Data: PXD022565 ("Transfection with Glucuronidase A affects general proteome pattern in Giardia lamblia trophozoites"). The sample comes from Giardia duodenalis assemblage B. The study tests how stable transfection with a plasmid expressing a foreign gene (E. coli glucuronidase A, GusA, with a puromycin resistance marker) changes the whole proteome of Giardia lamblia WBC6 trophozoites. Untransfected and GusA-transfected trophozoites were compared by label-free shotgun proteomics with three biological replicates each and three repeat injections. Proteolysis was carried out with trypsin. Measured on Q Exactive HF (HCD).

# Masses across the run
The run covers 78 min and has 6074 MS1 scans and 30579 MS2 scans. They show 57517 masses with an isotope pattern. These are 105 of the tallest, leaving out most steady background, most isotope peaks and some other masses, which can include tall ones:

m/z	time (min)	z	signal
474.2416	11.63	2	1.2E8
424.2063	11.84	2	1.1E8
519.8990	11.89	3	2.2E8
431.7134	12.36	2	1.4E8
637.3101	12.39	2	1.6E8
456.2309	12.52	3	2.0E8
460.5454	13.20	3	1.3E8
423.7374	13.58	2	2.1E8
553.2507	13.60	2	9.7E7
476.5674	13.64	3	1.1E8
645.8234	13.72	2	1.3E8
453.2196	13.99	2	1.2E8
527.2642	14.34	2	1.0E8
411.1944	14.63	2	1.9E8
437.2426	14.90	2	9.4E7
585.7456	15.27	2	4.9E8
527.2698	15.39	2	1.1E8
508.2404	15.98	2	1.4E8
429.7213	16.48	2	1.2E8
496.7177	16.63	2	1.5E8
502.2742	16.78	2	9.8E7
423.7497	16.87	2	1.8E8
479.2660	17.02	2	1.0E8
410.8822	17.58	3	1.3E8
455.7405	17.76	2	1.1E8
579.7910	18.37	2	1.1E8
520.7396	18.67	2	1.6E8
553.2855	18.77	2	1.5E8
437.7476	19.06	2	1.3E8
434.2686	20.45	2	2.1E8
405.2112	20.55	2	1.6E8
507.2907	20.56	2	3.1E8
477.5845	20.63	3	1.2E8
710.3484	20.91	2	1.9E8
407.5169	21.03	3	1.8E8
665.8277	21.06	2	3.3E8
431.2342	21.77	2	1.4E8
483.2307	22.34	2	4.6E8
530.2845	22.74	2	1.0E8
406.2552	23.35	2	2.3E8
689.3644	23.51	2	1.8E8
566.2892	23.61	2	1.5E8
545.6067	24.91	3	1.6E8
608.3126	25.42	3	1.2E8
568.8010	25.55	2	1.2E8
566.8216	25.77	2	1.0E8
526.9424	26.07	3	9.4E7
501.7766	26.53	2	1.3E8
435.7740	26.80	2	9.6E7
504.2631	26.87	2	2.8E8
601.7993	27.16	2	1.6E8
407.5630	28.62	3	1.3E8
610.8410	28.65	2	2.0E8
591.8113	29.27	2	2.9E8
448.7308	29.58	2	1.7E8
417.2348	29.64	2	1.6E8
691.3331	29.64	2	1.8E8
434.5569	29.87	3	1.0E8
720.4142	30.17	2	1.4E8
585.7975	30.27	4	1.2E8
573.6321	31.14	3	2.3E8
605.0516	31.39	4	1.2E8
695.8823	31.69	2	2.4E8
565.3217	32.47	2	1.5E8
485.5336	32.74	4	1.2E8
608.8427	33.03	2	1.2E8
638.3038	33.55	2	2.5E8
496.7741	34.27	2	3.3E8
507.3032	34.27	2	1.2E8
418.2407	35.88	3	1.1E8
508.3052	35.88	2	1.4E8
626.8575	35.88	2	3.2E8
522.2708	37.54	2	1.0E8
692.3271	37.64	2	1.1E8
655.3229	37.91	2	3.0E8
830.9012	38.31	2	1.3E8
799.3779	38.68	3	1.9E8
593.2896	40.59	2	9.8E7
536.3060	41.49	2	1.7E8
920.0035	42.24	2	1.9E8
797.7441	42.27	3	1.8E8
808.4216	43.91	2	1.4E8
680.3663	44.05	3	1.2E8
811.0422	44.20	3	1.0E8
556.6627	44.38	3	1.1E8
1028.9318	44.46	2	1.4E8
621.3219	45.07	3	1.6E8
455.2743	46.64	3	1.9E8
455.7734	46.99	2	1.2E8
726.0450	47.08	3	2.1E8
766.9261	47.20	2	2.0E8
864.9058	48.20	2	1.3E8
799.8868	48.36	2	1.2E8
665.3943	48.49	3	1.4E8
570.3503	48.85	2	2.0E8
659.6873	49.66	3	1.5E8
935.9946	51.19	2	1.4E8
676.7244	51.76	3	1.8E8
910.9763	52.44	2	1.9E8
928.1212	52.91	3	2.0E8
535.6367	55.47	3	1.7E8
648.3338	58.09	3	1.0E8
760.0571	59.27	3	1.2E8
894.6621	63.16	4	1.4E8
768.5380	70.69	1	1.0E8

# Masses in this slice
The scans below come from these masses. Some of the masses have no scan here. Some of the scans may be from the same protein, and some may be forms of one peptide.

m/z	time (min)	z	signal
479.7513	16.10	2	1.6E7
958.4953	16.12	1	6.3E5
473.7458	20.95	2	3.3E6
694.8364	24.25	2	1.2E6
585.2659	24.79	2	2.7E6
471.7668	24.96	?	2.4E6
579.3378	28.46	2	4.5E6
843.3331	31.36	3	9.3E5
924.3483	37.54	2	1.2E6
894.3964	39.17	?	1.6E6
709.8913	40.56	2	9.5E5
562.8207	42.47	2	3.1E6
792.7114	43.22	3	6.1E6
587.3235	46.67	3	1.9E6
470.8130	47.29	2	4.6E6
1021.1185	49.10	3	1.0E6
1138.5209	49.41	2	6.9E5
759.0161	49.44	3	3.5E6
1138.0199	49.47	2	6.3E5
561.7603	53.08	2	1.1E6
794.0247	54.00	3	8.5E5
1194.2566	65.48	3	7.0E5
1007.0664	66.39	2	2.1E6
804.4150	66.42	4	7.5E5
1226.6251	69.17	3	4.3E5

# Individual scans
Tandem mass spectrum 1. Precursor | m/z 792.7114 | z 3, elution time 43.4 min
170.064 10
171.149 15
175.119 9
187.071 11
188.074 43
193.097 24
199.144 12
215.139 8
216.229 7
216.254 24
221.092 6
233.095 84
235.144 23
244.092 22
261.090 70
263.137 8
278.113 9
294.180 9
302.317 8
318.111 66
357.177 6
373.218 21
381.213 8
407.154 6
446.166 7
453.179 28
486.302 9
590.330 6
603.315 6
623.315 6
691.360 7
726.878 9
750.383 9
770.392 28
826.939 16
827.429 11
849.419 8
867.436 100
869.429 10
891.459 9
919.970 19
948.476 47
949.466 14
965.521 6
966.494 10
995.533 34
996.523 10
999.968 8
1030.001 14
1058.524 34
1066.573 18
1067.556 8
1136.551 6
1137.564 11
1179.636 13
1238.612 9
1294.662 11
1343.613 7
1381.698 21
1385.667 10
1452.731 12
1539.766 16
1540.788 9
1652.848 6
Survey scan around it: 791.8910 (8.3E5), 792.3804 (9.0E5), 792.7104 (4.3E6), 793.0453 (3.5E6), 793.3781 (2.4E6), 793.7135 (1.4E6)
Potential peptides:
* MEGYGGELSASDLAKPFNQSFK 99%
Matched peaks:
- internal EG, 187.07
- internal GY-CO, 193.10
- internal GY, 221.09
- a2, 233.10
- internal GGE, 244.09
- b2, 261.09
- internal GYG, 278.11
- y2, 294.18
- b3, 318.11
- internal GGEL, 357.18
- y3, 381.21
- internal EGYG, 407.15
- y10 2+, 590.33
- y5, 623.32
- y12 2+, 691.36
- y13 2+, 726.88
- y6, 770.39
- y15 2+, 826.94
- y7-H2O, 849.42
- y7, 867.44
- y16 2+, 891.46
- y17 2+, 919.97
- y18 2+, 948.48
- y8, 995.53
- y19 2+, 1030.00
- y20 2+, 1058.52
- y9, 1066.57
- y10, 1179.64
- y11, 1294.66
- y12, 1381.70
- y13, 1452.73
- y14, 1539.77
- y15, 1652.85

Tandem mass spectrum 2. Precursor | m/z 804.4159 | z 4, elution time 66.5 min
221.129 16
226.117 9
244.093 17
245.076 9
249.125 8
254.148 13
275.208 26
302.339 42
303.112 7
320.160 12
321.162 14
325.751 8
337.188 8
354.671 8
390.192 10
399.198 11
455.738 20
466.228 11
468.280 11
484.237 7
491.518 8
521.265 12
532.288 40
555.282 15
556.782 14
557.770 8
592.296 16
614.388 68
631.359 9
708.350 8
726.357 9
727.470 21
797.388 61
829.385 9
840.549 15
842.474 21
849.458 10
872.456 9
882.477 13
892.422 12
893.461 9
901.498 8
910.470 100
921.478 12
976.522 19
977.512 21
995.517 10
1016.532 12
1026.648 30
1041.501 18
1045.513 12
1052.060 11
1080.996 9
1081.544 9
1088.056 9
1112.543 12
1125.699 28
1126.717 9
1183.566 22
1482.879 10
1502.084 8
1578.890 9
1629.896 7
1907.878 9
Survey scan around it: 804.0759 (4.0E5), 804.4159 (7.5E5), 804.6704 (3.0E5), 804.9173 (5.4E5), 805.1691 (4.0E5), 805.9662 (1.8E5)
Potential peptides:
* RPQDGATALMAAC[+57.0215]ANGFDEIVSVLLPLEKK 90%
Matched peaks:
- internal PQ, 226.12
- internal QD, 244.09
- internal DE, 245.08
- b4 2+, 249.13
- y2, 275.21
- internal AAC[+57.0215], 303.11
- b7-H2O 2+, 354.67
- b8-H2O 2+, 390.19
- b8 2+, 399.20
- b9 2+, 455.74
- internal PLEK, 468.28
- b10 2+, 521.27
- b11 2+, 556.78
- b12 2+, 592.30
- y5, 614.39
- b7-H2O, 708.35
- b7, 726.36
- y6, 727.47
- b8, 797.39
- y7, 840.55
- a9, 882.48
- b9-NH3, 893.46
- b9, 910.47
- y18 2+, 1016.53
- y9, 1026.65
- b10, 1041.50
- y19 2+, 1052.06
- b11, 1112.54
- b12, 1183.57
- y13, 1482.88

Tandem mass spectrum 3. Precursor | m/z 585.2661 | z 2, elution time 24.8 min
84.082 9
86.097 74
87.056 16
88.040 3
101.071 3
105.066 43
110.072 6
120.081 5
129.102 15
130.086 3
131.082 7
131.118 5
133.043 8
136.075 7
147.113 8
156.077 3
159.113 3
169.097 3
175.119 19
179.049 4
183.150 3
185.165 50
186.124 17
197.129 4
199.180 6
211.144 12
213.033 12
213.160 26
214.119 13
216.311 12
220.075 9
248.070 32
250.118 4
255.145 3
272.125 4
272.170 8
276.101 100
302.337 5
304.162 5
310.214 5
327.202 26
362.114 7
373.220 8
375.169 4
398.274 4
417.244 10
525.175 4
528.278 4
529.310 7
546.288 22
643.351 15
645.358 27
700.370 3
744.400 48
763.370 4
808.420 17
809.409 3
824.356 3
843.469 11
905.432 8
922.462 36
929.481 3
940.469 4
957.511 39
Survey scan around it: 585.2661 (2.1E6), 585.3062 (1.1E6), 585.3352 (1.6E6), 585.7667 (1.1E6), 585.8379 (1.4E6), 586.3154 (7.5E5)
Potential peptides:
* SC[+57.0215]NYVELER 99%
Matched peaks:
- Imm-L/I, 86.10
- Imm-N, 87.06
- Imm-C(cam), 133.04
- Imm-Y, 136.08
- y1, 175.12
- a2, 220.08
- b2, 248.07
- y2, 304.16
- b3, 362.11
- y3, 417.24
- b4, 525.18
- y4-H2O, 528.28
- y4, 546.29
- y5, 645.36
- y6, 808.42
- y7-NH3, 905.43
- y7, 922.46
Further peaks fit a co-eluting peptide: IVNVTNGVTPR, charge 2, m/z 585.34; its peaks: b2 213.16, y2 272.17, b3 327.20, y3 373.22, y5 529.31, y6 643.35, y7 744.40, y8 843.47, y9 957.51

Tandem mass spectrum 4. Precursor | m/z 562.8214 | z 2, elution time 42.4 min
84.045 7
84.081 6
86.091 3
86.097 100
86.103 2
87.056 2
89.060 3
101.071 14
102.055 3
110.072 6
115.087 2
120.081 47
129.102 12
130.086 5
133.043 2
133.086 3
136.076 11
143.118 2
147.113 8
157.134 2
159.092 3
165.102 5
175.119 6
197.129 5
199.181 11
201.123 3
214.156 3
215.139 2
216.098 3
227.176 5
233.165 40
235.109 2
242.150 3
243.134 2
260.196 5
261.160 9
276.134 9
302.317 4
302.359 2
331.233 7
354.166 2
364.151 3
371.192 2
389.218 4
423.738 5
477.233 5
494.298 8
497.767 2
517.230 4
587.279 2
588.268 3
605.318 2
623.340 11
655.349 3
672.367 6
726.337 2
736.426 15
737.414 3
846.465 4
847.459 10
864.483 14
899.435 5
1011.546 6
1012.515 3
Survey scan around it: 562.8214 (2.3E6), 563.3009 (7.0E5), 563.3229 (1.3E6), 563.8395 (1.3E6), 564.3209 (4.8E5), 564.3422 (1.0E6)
Potential peptides:
* IFQIEYALK 99%
Source protein: 20S proteasome alpha subunit 5 (QR46_4161, A0A132NPA9)
Matched peaks:
- Imm-E-H2O, 84.05
- Imm-K-NH3, 84.08
- Imm-L/I, 86.10
- Imm-Q, 101.07
- Imm-E, 102.06
- Imm-F, 120.08
- y1-H2O, 129.10
- y1-NH3, 130.09
- Imm-Y, 136.08
- y1, 147.11
- internal QI-CO, 214.16
- internal IE-CO, 215.14
- a2, 233.17
- internal YA, 235.11
- internal QI, 242.15
- internal IE, 243.13
- y2, 260.20
- b2, 261.16
- internal FQ, 276.13
- y3, 331.23
- internal EYA, 364.15
- internal QIE, 371.19
- b3, 389.22
- y7-H2O 2+, 423.74
- internal IEYA, 477.23
- y4, 494.30
- y8-NH3 2+, 497.77
- y5, 623.34
- y6, 736.43
- y7-H2O, 846.47
- y7-NH3, 847.46
- y7, 864.48
- y8, 1011.55

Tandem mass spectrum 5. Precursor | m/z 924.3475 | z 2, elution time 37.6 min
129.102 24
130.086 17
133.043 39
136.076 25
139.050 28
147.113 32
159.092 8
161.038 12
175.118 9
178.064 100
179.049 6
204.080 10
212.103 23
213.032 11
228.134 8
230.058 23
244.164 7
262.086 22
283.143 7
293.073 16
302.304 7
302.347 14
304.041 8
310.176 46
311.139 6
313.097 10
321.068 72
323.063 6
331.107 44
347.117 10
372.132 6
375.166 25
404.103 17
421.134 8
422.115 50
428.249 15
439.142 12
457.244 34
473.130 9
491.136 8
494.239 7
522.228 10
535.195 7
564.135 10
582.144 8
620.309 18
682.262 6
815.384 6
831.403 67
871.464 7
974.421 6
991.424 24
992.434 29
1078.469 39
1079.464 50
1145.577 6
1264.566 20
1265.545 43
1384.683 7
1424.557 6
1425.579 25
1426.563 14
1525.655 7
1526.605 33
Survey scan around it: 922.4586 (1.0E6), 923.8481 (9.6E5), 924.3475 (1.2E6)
Potential peptides: unknown
Seems to contain ions of: C[+57.0215]C[+57.0215]TC[+57.0215]WSC[+57.0215]PNYFYK, charge 2, m/z 923.35; its peaks: y1 147.11, y2 310.18, b2 321.07, b3 422.12, y3 457.24, b4 582.14, y4 620.31, y6 831.40, y8 1078.47

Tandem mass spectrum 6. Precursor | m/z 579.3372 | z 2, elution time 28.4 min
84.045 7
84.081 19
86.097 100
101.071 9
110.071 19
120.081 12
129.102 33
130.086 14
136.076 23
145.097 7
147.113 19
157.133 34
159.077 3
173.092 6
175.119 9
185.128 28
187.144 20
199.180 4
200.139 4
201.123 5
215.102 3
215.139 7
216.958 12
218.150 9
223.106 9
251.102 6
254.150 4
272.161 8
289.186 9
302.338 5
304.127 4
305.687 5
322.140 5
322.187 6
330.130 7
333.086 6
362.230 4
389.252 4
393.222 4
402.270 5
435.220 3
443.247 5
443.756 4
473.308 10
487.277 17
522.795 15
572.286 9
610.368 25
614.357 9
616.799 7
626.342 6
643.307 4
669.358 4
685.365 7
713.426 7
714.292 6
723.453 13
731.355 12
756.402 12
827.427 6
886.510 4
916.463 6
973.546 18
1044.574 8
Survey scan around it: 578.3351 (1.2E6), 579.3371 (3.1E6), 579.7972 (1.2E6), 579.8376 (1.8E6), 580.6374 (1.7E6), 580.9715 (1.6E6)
Potential peptides:
* IASYLHAIAAK 99%
Matched peaks:
- Imm-K-NH3, 84.08
- Imm-L/I, 86.10
- Imm-H, 110.07
- y1-H2O, 129.10
- y1-NH3, 130.09
- Imm-Y, 136.08
- y1, 147.11
- a2, 157.13
- internal AS, 159.08
- b2, 185.13
- y2-H2O, 200.14
- y2-NH3, 201.12
- y2, 218.15
- internal SY-CO, 223.11
- internal SY, 251.10
- b3-H2O, 254.15
- b3, 272.16
- y3, 289.19
- internal ASY-H2O, 304.13
- y6 2+, 305.69
- internal ASY, 322.14
- internal LHA, 322.19
- y7 2+, 362.23
- internal HAIA, 393.22
- y4, 402.27
- b4, 435.22
- y8 2+, 443.76
- y5, 473.31
- y9 2+, 487.28
- y10 2+, 522.80
- y6, 610.37
- b6, 685.37
- y7, 723.45
- b7, 756.40
- y8, 886.51
- y9, 973.55
- y10, 1044.57

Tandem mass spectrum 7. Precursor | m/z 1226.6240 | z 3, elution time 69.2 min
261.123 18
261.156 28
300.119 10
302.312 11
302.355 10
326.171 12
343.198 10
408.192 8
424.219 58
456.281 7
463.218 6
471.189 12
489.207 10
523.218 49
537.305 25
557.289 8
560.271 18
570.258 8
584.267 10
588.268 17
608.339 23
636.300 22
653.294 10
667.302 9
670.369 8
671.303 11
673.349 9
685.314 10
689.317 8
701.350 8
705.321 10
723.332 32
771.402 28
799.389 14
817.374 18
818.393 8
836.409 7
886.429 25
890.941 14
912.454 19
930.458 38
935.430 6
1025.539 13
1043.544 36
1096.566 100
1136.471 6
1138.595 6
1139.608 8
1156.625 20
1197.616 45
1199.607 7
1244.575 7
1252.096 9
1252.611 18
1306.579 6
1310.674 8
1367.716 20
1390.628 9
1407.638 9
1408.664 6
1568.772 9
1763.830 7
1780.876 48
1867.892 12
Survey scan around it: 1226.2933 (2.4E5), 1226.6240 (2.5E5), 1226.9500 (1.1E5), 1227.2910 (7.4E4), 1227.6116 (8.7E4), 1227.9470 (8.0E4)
Potential peptides: no peptide assigned

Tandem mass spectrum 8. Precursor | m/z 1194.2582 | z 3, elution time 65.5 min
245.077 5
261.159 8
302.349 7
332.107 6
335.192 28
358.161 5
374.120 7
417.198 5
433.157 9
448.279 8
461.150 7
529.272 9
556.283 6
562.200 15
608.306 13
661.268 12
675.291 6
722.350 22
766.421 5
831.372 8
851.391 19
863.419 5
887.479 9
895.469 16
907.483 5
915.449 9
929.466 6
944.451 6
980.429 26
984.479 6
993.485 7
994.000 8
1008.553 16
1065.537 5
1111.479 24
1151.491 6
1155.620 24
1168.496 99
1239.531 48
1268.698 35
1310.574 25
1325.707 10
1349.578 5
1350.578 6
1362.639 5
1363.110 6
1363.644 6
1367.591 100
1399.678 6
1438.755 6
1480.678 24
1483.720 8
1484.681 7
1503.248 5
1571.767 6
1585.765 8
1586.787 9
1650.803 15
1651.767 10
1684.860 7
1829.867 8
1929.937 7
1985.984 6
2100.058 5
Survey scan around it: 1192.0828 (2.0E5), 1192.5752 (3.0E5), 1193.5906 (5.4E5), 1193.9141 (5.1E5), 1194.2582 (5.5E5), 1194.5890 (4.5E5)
Potential peptides:
* TFLHGPLELFITSDEEVGLLGAAGMEENC[+57.0215]LTSK isolated at M+2 99%
Matched peaks:
- internal DE, 245.08
- internal FL, 261.16
- internal SDE, 332.11
- y3, 335.19
- internal EEV, 358.16
- internal DEE, 374.12
- y7-H2O 2+, 417.20
- internal TSDE, 433.16
- y4, 448.28
- internal SDEE, 461.15
- b5, 556.28
- y5, 608.31
- y13-H2O 2+, 675.29
- y6, 722.35
- b7, 766.42
- y7, 851.39
- b8, 895.47
- b16 2+, 915.45
- y8, 980.43
- b18-H2O 2+, 984.48
- b18 2+, 993.49
- b9, 1008.55
- y9, 1111.48
- y10-NH3, 1151.49
- b10, 1155.62
- y10, 1168.50
- y11, 1239.53
- b11, 1268.70
- y12, 1310.57
- y13-H2O, 1349.58
- y13-NH3, 1350.58
- y13, 1367.59
- b13-H2O, 1438.76
- y14, 1480.68
- y28-H2O 2+, 1503.25
- y16, 1650.80
- b16, 1829.87
- b18, 1985.98

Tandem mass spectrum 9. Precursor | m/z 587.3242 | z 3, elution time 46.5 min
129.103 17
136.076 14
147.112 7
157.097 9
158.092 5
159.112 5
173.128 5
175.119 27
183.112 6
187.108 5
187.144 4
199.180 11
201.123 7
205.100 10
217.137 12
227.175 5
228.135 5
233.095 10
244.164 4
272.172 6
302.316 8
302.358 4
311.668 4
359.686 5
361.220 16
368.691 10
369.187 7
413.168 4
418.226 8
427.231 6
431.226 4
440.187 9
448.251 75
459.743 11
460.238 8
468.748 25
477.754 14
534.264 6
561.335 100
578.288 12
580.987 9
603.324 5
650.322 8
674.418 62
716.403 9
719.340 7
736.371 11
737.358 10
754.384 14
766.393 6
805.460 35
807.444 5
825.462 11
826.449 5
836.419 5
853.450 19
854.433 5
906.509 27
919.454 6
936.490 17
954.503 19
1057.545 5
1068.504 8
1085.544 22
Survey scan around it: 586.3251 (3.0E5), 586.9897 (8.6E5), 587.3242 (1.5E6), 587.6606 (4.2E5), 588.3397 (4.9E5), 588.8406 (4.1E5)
Potential peptides:
* QGDRPISVTMILSSVR isolated at M+1 99%
Matched peaks:
- a2, 158.09
- internal SV-CO, 159.11
- internal IS-CO, 173.13
- y1, 175.12
- internal IS-H2O, 183.11
- internal SV, 187.11
- internal IL-CO, 199.18
- internal IS, 201.12
- internal TM-CO, 205.10
- internal IL, 227.18
- internal TM, 233.10
- y3, 361.22
- b7-H2O 2+, 368.69
- b7-NH3 2+, 369.19
- b8-H2O 2+, 418.23
- b8 2+, 427.23
- y4-NH3, 431.23
- b4-NH3, 440.19
- y4, 448.25
- b9-H2O 2+, 468.75
- b9 2+, 477.75
- b10-H2O 2+, 534.26
- y5, 561.34
- parent-H2O 3+, 580.99
- b6-NH3, 650.32
- y6, 674.42
- b7-H2O, 736.37
- b7-NH3, 737.36
- b7, 754.38
- y7, 805.46
- y15-NH3 2+, 807.44
- a8, 825.46
- b8-NH3, 836.42
- b8, 853.45
- y8, 906.51
- b9-H2O, 936.49
- b9, 954.50
- a10, 1057.55
- b10, 1085.54

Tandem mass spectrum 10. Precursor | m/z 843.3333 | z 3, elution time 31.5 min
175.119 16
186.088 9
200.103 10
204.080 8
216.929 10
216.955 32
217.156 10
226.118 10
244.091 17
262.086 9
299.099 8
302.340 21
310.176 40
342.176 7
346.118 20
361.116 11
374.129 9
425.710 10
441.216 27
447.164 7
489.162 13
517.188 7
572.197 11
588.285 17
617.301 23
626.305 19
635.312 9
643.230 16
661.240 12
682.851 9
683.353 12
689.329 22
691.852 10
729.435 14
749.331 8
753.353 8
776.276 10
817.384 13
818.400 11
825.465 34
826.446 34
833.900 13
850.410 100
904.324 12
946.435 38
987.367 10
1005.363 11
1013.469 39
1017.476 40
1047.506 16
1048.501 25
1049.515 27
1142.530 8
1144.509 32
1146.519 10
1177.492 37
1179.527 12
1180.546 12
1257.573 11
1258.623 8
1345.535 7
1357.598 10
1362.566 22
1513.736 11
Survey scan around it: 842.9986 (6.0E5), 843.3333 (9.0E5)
Potential peptides:
* DGSGGDTADQTC[+57.0215]GQC[+57.0215]AEQTFMYK isolated at M+1 99%
Matched peaks:
- b4-H2O, 299.10
- y2, 310.18
- internal C[+57.0215]GQ, 346.12
- internal C[+57.0215]AE, 361.12
- b5, 374.13
- y3, 441.22
- internal QTC[+57.0215]G, 447.16
- b6, 489.16
- b7-H2O, 572.20
- y4, 588.29
- b8-H2O, 643.23
- b8, 661.24
- y5, 689.33
- b9, 776.28
- y6, 817.38
- b10, 904.32
- y7, 946.44
- b11-H2O, 987.37
- b11, 1005.36
- y8, 1017.48
- y9, 1177.49
- y11-NH3, 1345.54
- y11, 1362.57

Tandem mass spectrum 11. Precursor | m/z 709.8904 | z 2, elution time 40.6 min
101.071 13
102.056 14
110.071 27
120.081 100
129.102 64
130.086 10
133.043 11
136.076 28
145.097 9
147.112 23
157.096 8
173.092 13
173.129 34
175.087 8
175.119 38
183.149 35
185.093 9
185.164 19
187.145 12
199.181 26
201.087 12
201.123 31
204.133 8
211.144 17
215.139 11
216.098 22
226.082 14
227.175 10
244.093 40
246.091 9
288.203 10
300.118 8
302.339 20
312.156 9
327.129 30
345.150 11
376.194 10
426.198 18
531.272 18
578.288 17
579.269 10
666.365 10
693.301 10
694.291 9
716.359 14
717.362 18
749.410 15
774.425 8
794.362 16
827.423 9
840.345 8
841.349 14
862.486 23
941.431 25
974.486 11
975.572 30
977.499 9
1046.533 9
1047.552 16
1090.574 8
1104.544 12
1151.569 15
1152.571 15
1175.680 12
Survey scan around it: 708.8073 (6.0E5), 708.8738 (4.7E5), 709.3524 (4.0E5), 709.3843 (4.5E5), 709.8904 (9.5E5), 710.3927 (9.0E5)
Potential peptides:
* NETVLLDSSSLIK 90%
Matched peaks:
- Imm-E, 102.06
- y1-H2O, 129.10
- y1-NH3, 130.09
- y1, 147.11
- a2, 216.10
- b2-H2O, 226.08
- b2, 244.09
- b3-H2O, 327.13
- b4-H2O, 426.20
- y7, 749.41
- y8, 862.49
- y9, 975.57
- y11, 1175.68

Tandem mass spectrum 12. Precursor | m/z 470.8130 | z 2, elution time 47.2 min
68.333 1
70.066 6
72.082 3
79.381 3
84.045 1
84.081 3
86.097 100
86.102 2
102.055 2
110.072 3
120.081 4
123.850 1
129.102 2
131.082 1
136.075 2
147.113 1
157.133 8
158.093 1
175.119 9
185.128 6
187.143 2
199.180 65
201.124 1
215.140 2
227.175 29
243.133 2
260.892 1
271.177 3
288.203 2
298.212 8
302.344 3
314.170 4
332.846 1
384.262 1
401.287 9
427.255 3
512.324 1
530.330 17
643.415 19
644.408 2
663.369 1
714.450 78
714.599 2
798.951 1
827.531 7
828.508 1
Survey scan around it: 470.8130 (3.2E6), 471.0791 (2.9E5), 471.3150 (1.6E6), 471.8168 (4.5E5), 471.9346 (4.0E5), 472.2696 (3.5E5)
Potential peptides:
* LLALEILR 99%
Source protein: 20S proteasome alpha subunit 5 (QR46_4161, A0A132NPA9)
Matched peaks:
- Imm-E-H2O, 84.05
- Imm-L/I, 86.10
- Imm-E, 102.06
- internal LA-CO, 157.13
- y1-NH3, 158.09
- y1, 175.12
- internal LA, 185.13
- a2, 199.18
- internal LE-CO, 215.14
- b2, 227.18
- internal LE, 243.13
- y2-NH3, 271.18
- y2, 288.20
- b3, 298.21
- internal ALE, 314.17
- y3-NH3, 384.26
- y3, 401.29
- internal LALE, 427.26
- y4-H2O, 512.32
- y4, 530.33
- y5, 643.42
- y6, 714.45
- y7, 827.53

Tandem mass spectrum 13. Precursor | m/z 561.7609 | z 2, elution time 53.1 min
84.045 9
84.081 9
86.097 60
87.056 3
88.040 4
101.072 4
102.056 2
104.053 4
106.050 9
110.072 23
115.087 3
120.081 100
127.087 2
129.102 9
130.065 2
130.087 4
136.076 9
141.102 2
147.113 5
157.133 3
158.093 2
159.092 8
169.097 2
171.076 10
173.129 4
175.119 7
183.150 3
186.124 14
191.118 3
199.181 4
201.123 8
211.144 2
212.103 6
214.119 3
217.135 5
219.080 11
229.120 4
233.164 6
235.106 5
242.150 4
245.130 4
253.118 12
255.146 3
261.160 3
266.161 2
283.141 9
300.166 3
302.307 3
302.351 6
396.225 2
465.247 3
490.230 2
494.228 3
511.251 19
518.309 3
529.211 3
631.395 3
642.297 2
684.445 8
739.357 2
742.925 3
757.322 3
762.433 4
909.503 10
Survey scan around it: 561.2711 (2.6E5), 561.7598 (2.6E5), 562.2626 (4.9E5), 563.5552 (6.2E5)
Potential peptides:
* DMPNALDIFS 99%
Matched peaks:
- Imm-L/I, 86.10
- Imm-N, 87.06
- a1, 88.04
- Imm-M, 104.05
- y1, 106.05
- Imm-F, 120.08
- internal LD-CO, 201.12
- internal PN, 212.10
- a2, 219.08
- internal LD, 229.12
- internal IF-CO, 233.16
- y2-H2O, 235.11
- y2, 253.12
- internal IF, 261.16
- internal PNA, 283.14
- internal PNAL, 396.23
- internal PNALD, 511.25
- b5, 529.21
- b6, 642.30
- b7, 757.32

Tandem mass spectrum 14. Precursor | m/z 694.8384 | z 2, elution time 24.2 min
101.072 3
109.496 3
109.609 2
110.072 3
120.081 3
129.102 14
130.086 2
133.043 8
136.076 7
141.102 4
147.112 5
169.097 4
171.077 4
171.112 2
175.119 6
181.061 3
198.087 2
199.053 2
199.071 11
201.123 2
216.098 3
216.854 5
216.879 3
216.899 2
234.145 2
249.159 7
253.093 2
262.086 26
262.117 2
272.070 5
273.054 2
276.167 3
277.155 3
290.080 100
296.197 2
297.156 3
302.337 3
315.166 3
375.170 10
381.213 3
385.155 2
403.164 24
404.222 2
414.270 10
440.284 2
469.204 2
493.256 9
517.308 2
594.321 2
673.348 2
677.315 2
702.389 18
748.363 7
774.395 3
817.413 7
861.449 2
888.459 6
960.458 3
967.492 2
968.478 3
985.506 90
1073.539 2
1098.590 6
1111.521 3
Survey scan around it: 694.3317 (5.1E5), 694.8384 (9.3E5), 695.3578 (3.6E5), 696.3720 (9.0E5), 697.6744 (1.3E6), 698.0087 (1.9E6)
Potential peptides:
* C[+57.0215]EIPADGQLQTR isolated at M+1 99%
Matched peaks:
- Imm-Q, 101.07
- a1, 133.04
- internal PA-CO, 141.10
- internal PA, 169.10
- y1, 175.12
- a2, 262.09
- b2-H2O, 272.07
- y2, 276.17
- b2, 290.08
- a3, 375.17
- b3-H2O, 385.16
- b3, 403.16
- y3, 404.22
- internal PADGQ, 469.20
- y9 2+, 493.26
- y4, 517.31
- y6, 702.39
- y7, 817.41
- y8, 888.46
- y9-H2O, 967.49
- y9-NH3, 968.48
- y9, 985.51
- y10, 1098.59

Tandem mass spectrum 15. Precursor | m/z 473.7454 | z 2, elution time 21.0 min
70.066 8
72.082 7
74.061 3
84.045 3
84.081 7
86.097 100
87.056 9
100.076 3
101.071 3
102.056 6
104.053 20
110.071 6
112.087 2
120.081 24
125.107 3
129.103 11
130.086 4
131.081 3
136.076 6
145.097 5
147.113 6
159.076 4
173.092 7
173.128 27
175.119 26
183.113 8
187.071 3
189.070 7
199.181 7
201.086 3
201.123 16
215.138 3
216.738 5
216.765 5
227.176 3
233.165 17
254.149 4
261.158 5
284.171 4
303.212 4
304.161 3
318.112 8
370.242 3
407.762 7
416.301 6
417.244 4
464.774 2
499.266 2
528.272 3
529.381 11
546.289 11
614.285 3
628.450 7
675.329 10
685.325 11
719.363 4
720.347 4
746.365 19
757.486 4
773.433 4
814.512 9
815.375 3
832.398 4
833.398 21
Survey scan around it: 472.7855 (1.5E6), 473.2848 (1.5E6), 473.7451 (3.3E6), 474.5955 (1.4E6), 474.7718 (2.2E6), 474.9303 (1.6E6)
Potential peptides:
* LSAEEIER 99%
Matched peaks:
- Imm-E-H2O, 84.05
- Imm-L/I, 86.10
- Imm-E, 102.06
- Imm-R-NH3, 112.09
- internal SA-CO, 131.08
- internal SA, 159.08
- internal AE-CO, 173.09
- a2, 173.13
- y1, 175.12
- b2-H2O, 183.11
- internal AE, 201.09
- b2, 201.12
- b3-H2O, 254.15
- y2, 304.16
- y3, 417.24
- y4-H2O, 528.27
- y4, 546.29
- y5, 675.33
- y6, 746.37
- y7, 833.40

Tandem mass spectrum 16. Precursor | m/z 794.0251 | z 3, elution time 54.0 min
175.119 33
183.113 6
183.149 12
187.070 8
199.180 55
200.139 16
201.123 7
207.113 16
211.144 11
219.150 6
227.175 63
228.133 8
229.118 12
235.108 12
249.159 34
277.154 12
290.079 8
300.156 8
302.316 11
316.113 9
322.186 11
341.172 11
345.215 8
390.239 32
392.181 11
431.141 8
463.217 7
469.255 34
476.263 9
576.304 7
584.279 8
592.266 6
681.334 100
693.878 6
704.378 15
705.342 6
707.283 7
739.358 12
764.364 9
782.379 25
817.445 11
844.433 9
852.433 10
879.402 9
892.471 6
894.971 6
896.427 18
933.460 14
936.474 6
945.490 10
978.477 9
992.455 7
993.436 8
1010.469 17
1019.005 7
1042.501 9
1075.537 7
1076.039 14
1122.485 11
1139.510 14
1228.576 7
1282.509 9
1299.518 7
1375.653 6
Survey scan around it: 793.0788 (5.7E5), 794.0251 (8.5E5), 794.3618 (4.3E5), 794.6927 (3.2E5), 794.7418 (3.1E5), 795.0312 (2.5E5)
Potential peptides:
* ILYIDAEDFC[+57.0215]ENNTPDFFR isolated at M+1 99%
Matched peaks:
- y1, 175.12
- internal DA, 187.07
- a2, 199.18
- internal ID-CO, 201.12
- b2, 227.18
- internal ID, 229.12
- internal LY-CO, 249.16
- internal LY, 277.15
- internal C[+57.0215]E, 290.08
- internal IDA, 300.16
- internal DAE, 316.11
- y2, 322.19
- y5 2+, 341.17
- b3, 390.24
- internal YID, 392.18
- internal DAED, 431.14
- internal YIDA, 463.22
- y3, 469.26
- y4, 584.28
- y5, 681.33
- y6-H2O, 764.36
- y6, 782.38
- y7-NH3, 879.40
- y7, 896.43
- b8, 933.46
- y8-H2O, 992.46
- y8-NH3, 993.44
- y8, 1010.47
- y9-NH3, 1122.49
- y9, 1139.51
- y10-NH3, 1282.51

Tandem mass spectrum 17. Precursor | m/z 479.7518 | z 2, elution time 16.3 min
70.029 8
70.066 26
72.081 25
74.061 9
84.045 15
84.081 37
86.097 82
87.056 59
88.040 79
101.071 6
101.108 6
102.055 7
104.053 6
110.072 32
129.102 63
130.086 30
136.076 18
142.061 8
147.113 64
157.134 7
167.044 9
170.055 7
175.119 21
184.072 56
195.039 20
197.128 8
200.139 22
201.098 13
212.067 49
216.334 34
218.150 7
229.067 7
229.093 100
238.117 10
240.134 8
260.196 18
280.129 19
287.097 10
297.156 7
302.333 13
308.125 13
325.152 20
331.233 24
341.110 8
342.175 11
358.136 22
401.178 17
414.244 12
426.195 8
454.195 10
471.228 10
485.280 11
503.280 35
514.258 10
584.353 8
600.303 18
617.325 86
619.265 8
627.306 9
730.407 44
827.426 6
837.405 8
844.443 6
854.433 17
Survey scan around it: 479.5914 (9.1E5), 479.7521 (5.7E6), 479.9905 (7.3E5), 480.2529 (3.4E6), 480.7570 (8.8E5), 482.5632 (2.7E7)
Potential peptides:
* NNINGDALK 99%
Matched peaks:
- Imm-K-NH3, 84.08
- Imm-L/I, 86.10
- a1, 87.06
- Imm-D, 88.04
- Imm-K, 101.11
- y1-H2O, 129.10
- y1-NH3, 130.09
- y1, 147.11
- a2, 201.10
- b2-NH3, 212.07
- b2, 229.09
- y2, 260.20
- internal NGD, 287.10
- b3-NH3, 325.15
- y3, 331.23
- b3, 342.18
- internal NGDA, 358.14
- y5, 503.28
- y6-NH3, 600.30
- y6, 617.33
- y7, 730.41
- y8-NH3, 827.43
- y8, 844.44

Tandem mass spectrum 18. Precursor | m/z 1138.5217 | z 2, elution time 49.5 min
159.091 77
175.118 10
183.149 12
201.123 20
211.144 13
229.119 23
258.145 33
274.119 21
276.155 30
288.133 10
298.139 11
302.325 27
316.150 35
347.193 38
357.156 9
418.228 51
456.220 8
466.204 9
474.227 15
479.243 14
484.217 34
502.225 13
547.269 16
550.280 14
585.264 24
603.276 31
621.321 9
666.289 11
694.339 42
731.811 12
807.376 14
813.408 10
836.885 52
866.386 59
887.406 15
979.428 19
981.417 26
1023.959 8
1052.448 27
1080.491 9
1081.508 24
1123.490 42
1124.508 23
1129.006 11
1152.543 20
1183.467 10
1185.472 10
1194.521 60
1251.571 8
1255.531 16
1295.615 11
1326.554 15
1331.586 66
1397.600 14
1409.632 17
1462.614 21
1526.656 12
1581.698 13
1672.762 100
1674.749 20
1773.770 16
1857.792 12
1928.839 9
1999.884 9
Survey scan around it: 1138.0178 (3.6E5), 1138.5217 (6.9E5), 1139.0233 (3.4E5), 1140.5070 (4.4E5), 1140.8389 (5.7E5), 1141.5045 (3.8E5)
Potential peptides:
* DLSWTPLMHAAADGDFEAAEK isolated at M+1 99%
Matched peaks:
- Imm-W, 159.09
- internal PL-CO, 183.15
- a2, 201.12
- internal PL, 211.14
- b2, 229.12
- y2-H2O, 258.15
- internal SW, 274.12
- y2, 276.16
- internal WT, 288.13
- b3-H2O, 298.14
- b3, 316.15
- y3, 347.19
- y4, 418.23
- internal PLMH, 479.24
- b4-H2O, 484.22
- b4, 502.23
- y5, 547.27
- internal PLMHA, 550.28
- b5-H2O, 585.26
- b5, 603.28
- y13 2+, 666.29
- y6, 694.34
- y14 2+, 731.81
- b7, 813.41
- y16 2+, 836.89
- y8, 866.39
- y17 2+, 887.41
- y9, 981.42
- y19 2+, 1023.96
- y10, 1052.45
- y20 2+, 1080.49
- b9, 1081.51
- y11, 1123.49
- parent-H2O 2+, 1129.01
- b10, 1152.54
- y12, 1194.52
- y13, 1331.59
- b13, 1409.63
- y14, 1462.61
- b15, 1581.70
- y16, 1672.76
- b17, 1857.79
- b18, 1928.84
- b19, 1999.88

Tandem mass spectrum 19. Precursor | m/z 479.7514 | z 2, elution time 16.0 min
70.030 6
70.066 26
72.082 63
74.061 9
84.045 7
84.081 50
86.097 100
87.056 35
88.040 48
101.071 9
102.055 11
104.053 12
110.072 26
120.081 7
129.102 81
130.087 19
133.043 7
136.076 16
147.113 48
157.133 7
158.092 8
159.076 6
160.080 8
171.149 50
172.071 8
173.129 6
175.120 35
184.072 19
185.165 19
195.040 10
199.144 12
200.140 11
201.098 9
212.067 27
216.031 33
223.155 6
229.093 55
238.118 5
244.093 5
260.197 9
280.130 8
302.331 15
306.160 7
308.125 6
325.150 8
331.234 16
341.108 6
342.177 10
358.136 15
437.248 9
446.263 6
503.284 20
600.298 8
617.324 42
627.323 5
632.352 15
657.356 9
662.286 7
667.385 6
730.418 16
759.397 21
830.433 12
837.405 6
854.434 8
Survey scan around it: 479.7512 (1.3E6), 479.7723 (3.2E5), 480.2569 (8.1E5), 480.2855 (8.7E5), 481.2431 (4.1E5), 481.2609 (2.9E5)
The same precursor as scan 17 and at about the same time. The peaks in common include scan 17's b2, b3, y1, y2, y3, y5, y6 and y7.
Potential peptides:
* NNINGDALK 99%
Matched peaks:
- Imm-K-NH3, 84.08
- Imm-L/I, 86.10
- a1, 87.06
- Imm-D, 88.04
- y1-H2O, 129.10
- y1-NH3, 130.09
- y1, 147.11
- a2, 201.10
- b2-NH3, 212.07
- b2, 229.09
- internal GDA, 244.09
- y2, 260.20
- b3-NH3, 325.15
- y3, 331.23
- b3, 342.18
- internal NGDA, 358.14
- y4, 446.26
- y5, 503.28
- y6-NH3, 600.30
- y6, 617.32
- y7, 730.42

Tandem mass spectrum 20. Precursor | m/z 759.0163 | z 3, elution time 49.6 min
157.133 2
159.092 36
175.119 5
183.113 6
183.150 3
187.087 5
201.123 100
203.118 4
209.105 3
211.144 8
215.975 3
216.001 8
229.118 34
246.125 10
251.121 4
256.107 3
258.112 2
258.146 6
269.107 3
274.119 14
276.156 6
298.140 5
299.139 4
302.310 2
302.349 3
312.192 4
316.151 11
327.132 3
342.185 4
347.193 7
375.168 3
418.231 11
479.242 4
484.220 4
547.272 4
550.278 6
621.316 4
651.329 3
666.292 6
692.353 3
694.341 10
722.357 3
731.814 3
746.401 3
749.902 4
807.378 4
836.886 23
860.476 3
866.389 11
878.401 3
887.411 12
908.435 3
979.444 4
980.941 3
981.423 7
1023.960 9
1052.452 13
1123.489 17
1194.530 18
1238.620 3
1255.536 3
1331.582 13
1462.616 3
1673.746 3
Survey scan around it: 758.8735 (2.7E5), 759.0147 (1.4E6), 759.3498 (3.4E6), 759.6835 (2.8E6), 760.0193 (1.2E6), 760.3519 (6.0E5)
Potential peptides:
* DLSWTPLMHAAADGDFEAAEK 99%
Matched peaks:
- Imm-W, 159.09
- internal PL-CO, 183.15
- a2, 201.12
- internal HA, 209.11
- internal PL, 211.14
- b2, 229.12
- internal SW-CO, 246.13
- internal SW-H2O, 256.11
- y2-H2O, 258.15
- internal MH, 269.11
- internal SW, 274.12
- y2, 276.16
- b3-H2O, 298.14
- internal TPL, 312.19
- b3, 316.15
- internal PLM, 342.19
- y3, 347.19
- internal SWT, 375.17
- y4, 418.23
- internal PLMH, 479.24
- b4-H2O, 484.22
- y5, 547.27
- internal PLMHA, 550.28
- internal PLMHAA, 621.32
- y13 2+, 666.29
- y6, 694.34
- y14 2+, 731.81
- y16 2+, 836.89
- y8, 866.39
- y17-H2O 2+, 878.40
- y17 2+, 887.41
- y9, 981.42
- y19 2+, 1023.96
- y10, 1052.45
- y11, 1123.49
- y12, 1194.53
- y13, 1331.58
- y14, 1462.62

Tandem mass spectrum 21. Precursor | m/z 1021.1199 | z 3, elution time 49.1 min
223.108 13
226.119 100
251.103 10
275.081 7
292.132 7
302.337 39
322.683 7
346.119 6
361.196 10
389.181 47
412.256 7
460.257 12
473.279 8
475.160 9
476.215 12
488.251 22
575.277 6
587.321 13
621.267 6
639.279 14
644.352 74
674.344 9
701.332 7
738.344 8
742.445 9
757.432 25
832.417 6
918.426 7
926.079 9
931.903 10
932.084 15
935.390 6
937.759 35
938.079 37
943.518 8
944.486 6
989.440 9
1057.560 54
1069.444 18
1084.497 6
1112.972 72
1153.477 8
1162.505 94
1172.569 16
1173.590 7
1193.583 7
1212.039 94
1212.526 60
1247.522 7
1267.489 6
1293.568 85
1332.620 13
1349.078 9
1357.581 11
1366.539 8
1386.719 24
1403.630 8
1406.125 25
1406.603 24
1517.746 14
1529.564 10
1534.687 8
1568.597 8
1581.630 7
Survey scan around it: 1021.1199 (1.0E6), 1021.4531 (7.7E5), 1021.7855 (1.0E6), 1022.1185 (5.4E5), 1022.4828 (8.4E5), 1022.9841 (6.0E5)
Potential peptides:
* YSPQYVVSC[+57.0215]DRGDMAC[+57.0215]DGGWLPSVWR 99%
Matched peaks:
- a2, 223.11
- internal PQ, 226.12
- b2, 251.10
- internal QY, 292.13
- y5 2+, 322.68
- y2, 361.20
- internal PQY, 389.18
- b4, 476.22
- internal PQYV, 488.25
- internal PQYVV, 587.32
- b5-H2O, 621.27
- b5, 639.28
- y5, 644.35
- b6, 738.34
- y6, 757.43
- y24 3+, 937.76
- y7, 943.52
- y17 2+, 989.44
- y9, 1057.56
- y18 2+, 1069.44
- y19 2+, 1112.97
- y20 2+, 1162.51
- y10, 1172.57
- y21 2+, 1212.04
- y22 2+, 1293.57
- y11, 1332.62
- y23-NH3 2+, 1349.08
- y23 2+, 1357.58
- y24 2+, 1406.13
- y13, 1534.69

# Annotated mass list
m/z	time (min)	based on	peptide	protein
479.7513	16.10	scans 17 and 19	NNINGDALK	-
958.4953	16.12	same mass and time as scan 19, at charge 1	NNINGDALK	-
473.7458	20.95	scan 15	LSAEEIER	-
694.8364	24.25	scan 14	C[+57.0215]EIPADGQLQTR isolated at M+1	-
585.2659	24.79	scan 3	SC[+57.0215]NYVELER	-
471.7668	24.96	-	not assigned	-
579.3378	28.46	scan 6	IASYLHAIAAK	-
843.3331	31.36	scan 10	DGSGGDTADQTC[+57.0215]GQC[+57.0215]AEQTFMYK isolated at M+1	-
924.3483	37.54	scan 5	not assigned	-
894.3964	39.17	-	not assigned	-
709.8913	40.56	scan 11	NETVLLDSSSLIK	-
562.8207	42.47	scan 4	IFQIEYALK	20S proteasome alpha subunit 5 (A0A132NPA9)
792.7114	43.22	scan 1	MEGYGGELSASDLAKPFNQSFK	-
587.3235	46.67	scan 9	QGDRPISVTMILSSVR isolated at M+1	-
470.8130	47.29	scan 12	LLALEILR	20S proteasome alpha subunit 5 (A0A132NPA9)
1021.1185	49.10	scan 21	YSPQYVVSC[+57.0215]DRGDMAC[+57.0215]DGGWLPSVWR	-
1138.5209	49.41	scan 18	DLSWTPLMHAAADGDFEAAEK isolated at M+1	-
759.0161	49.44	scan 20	DLSWTPLMHAAADGDFEAAEK	-
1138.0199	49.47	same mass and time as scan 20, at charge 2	DLSWTPLMHAAADGDFEAAEK	-
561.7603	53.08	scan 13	DMPNALDIFS	-
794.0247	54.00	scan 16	ILYIDAEDFC[+57.0215]ENNTPDFFR isolated at M+1	-
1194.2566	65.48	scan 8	TFLHGPLELFITSDEEVGLLGAAGMEENC[+57.0215]LTSK isolated at M+2	-
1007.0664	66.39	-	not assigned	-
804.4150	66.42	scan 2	RPQDGATALMAAC[+57.0215]ANGFDEIVSVLLPLEKK	-
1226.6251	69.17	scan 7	not assigned	-

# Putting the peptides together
- Scans 4 and 12: 2 peptides of 20S proteasome alpha subunit 5 (QR46_4161, A0A132NPA9). These scans cover residues 19-27 and 191-198 of its 245 residues.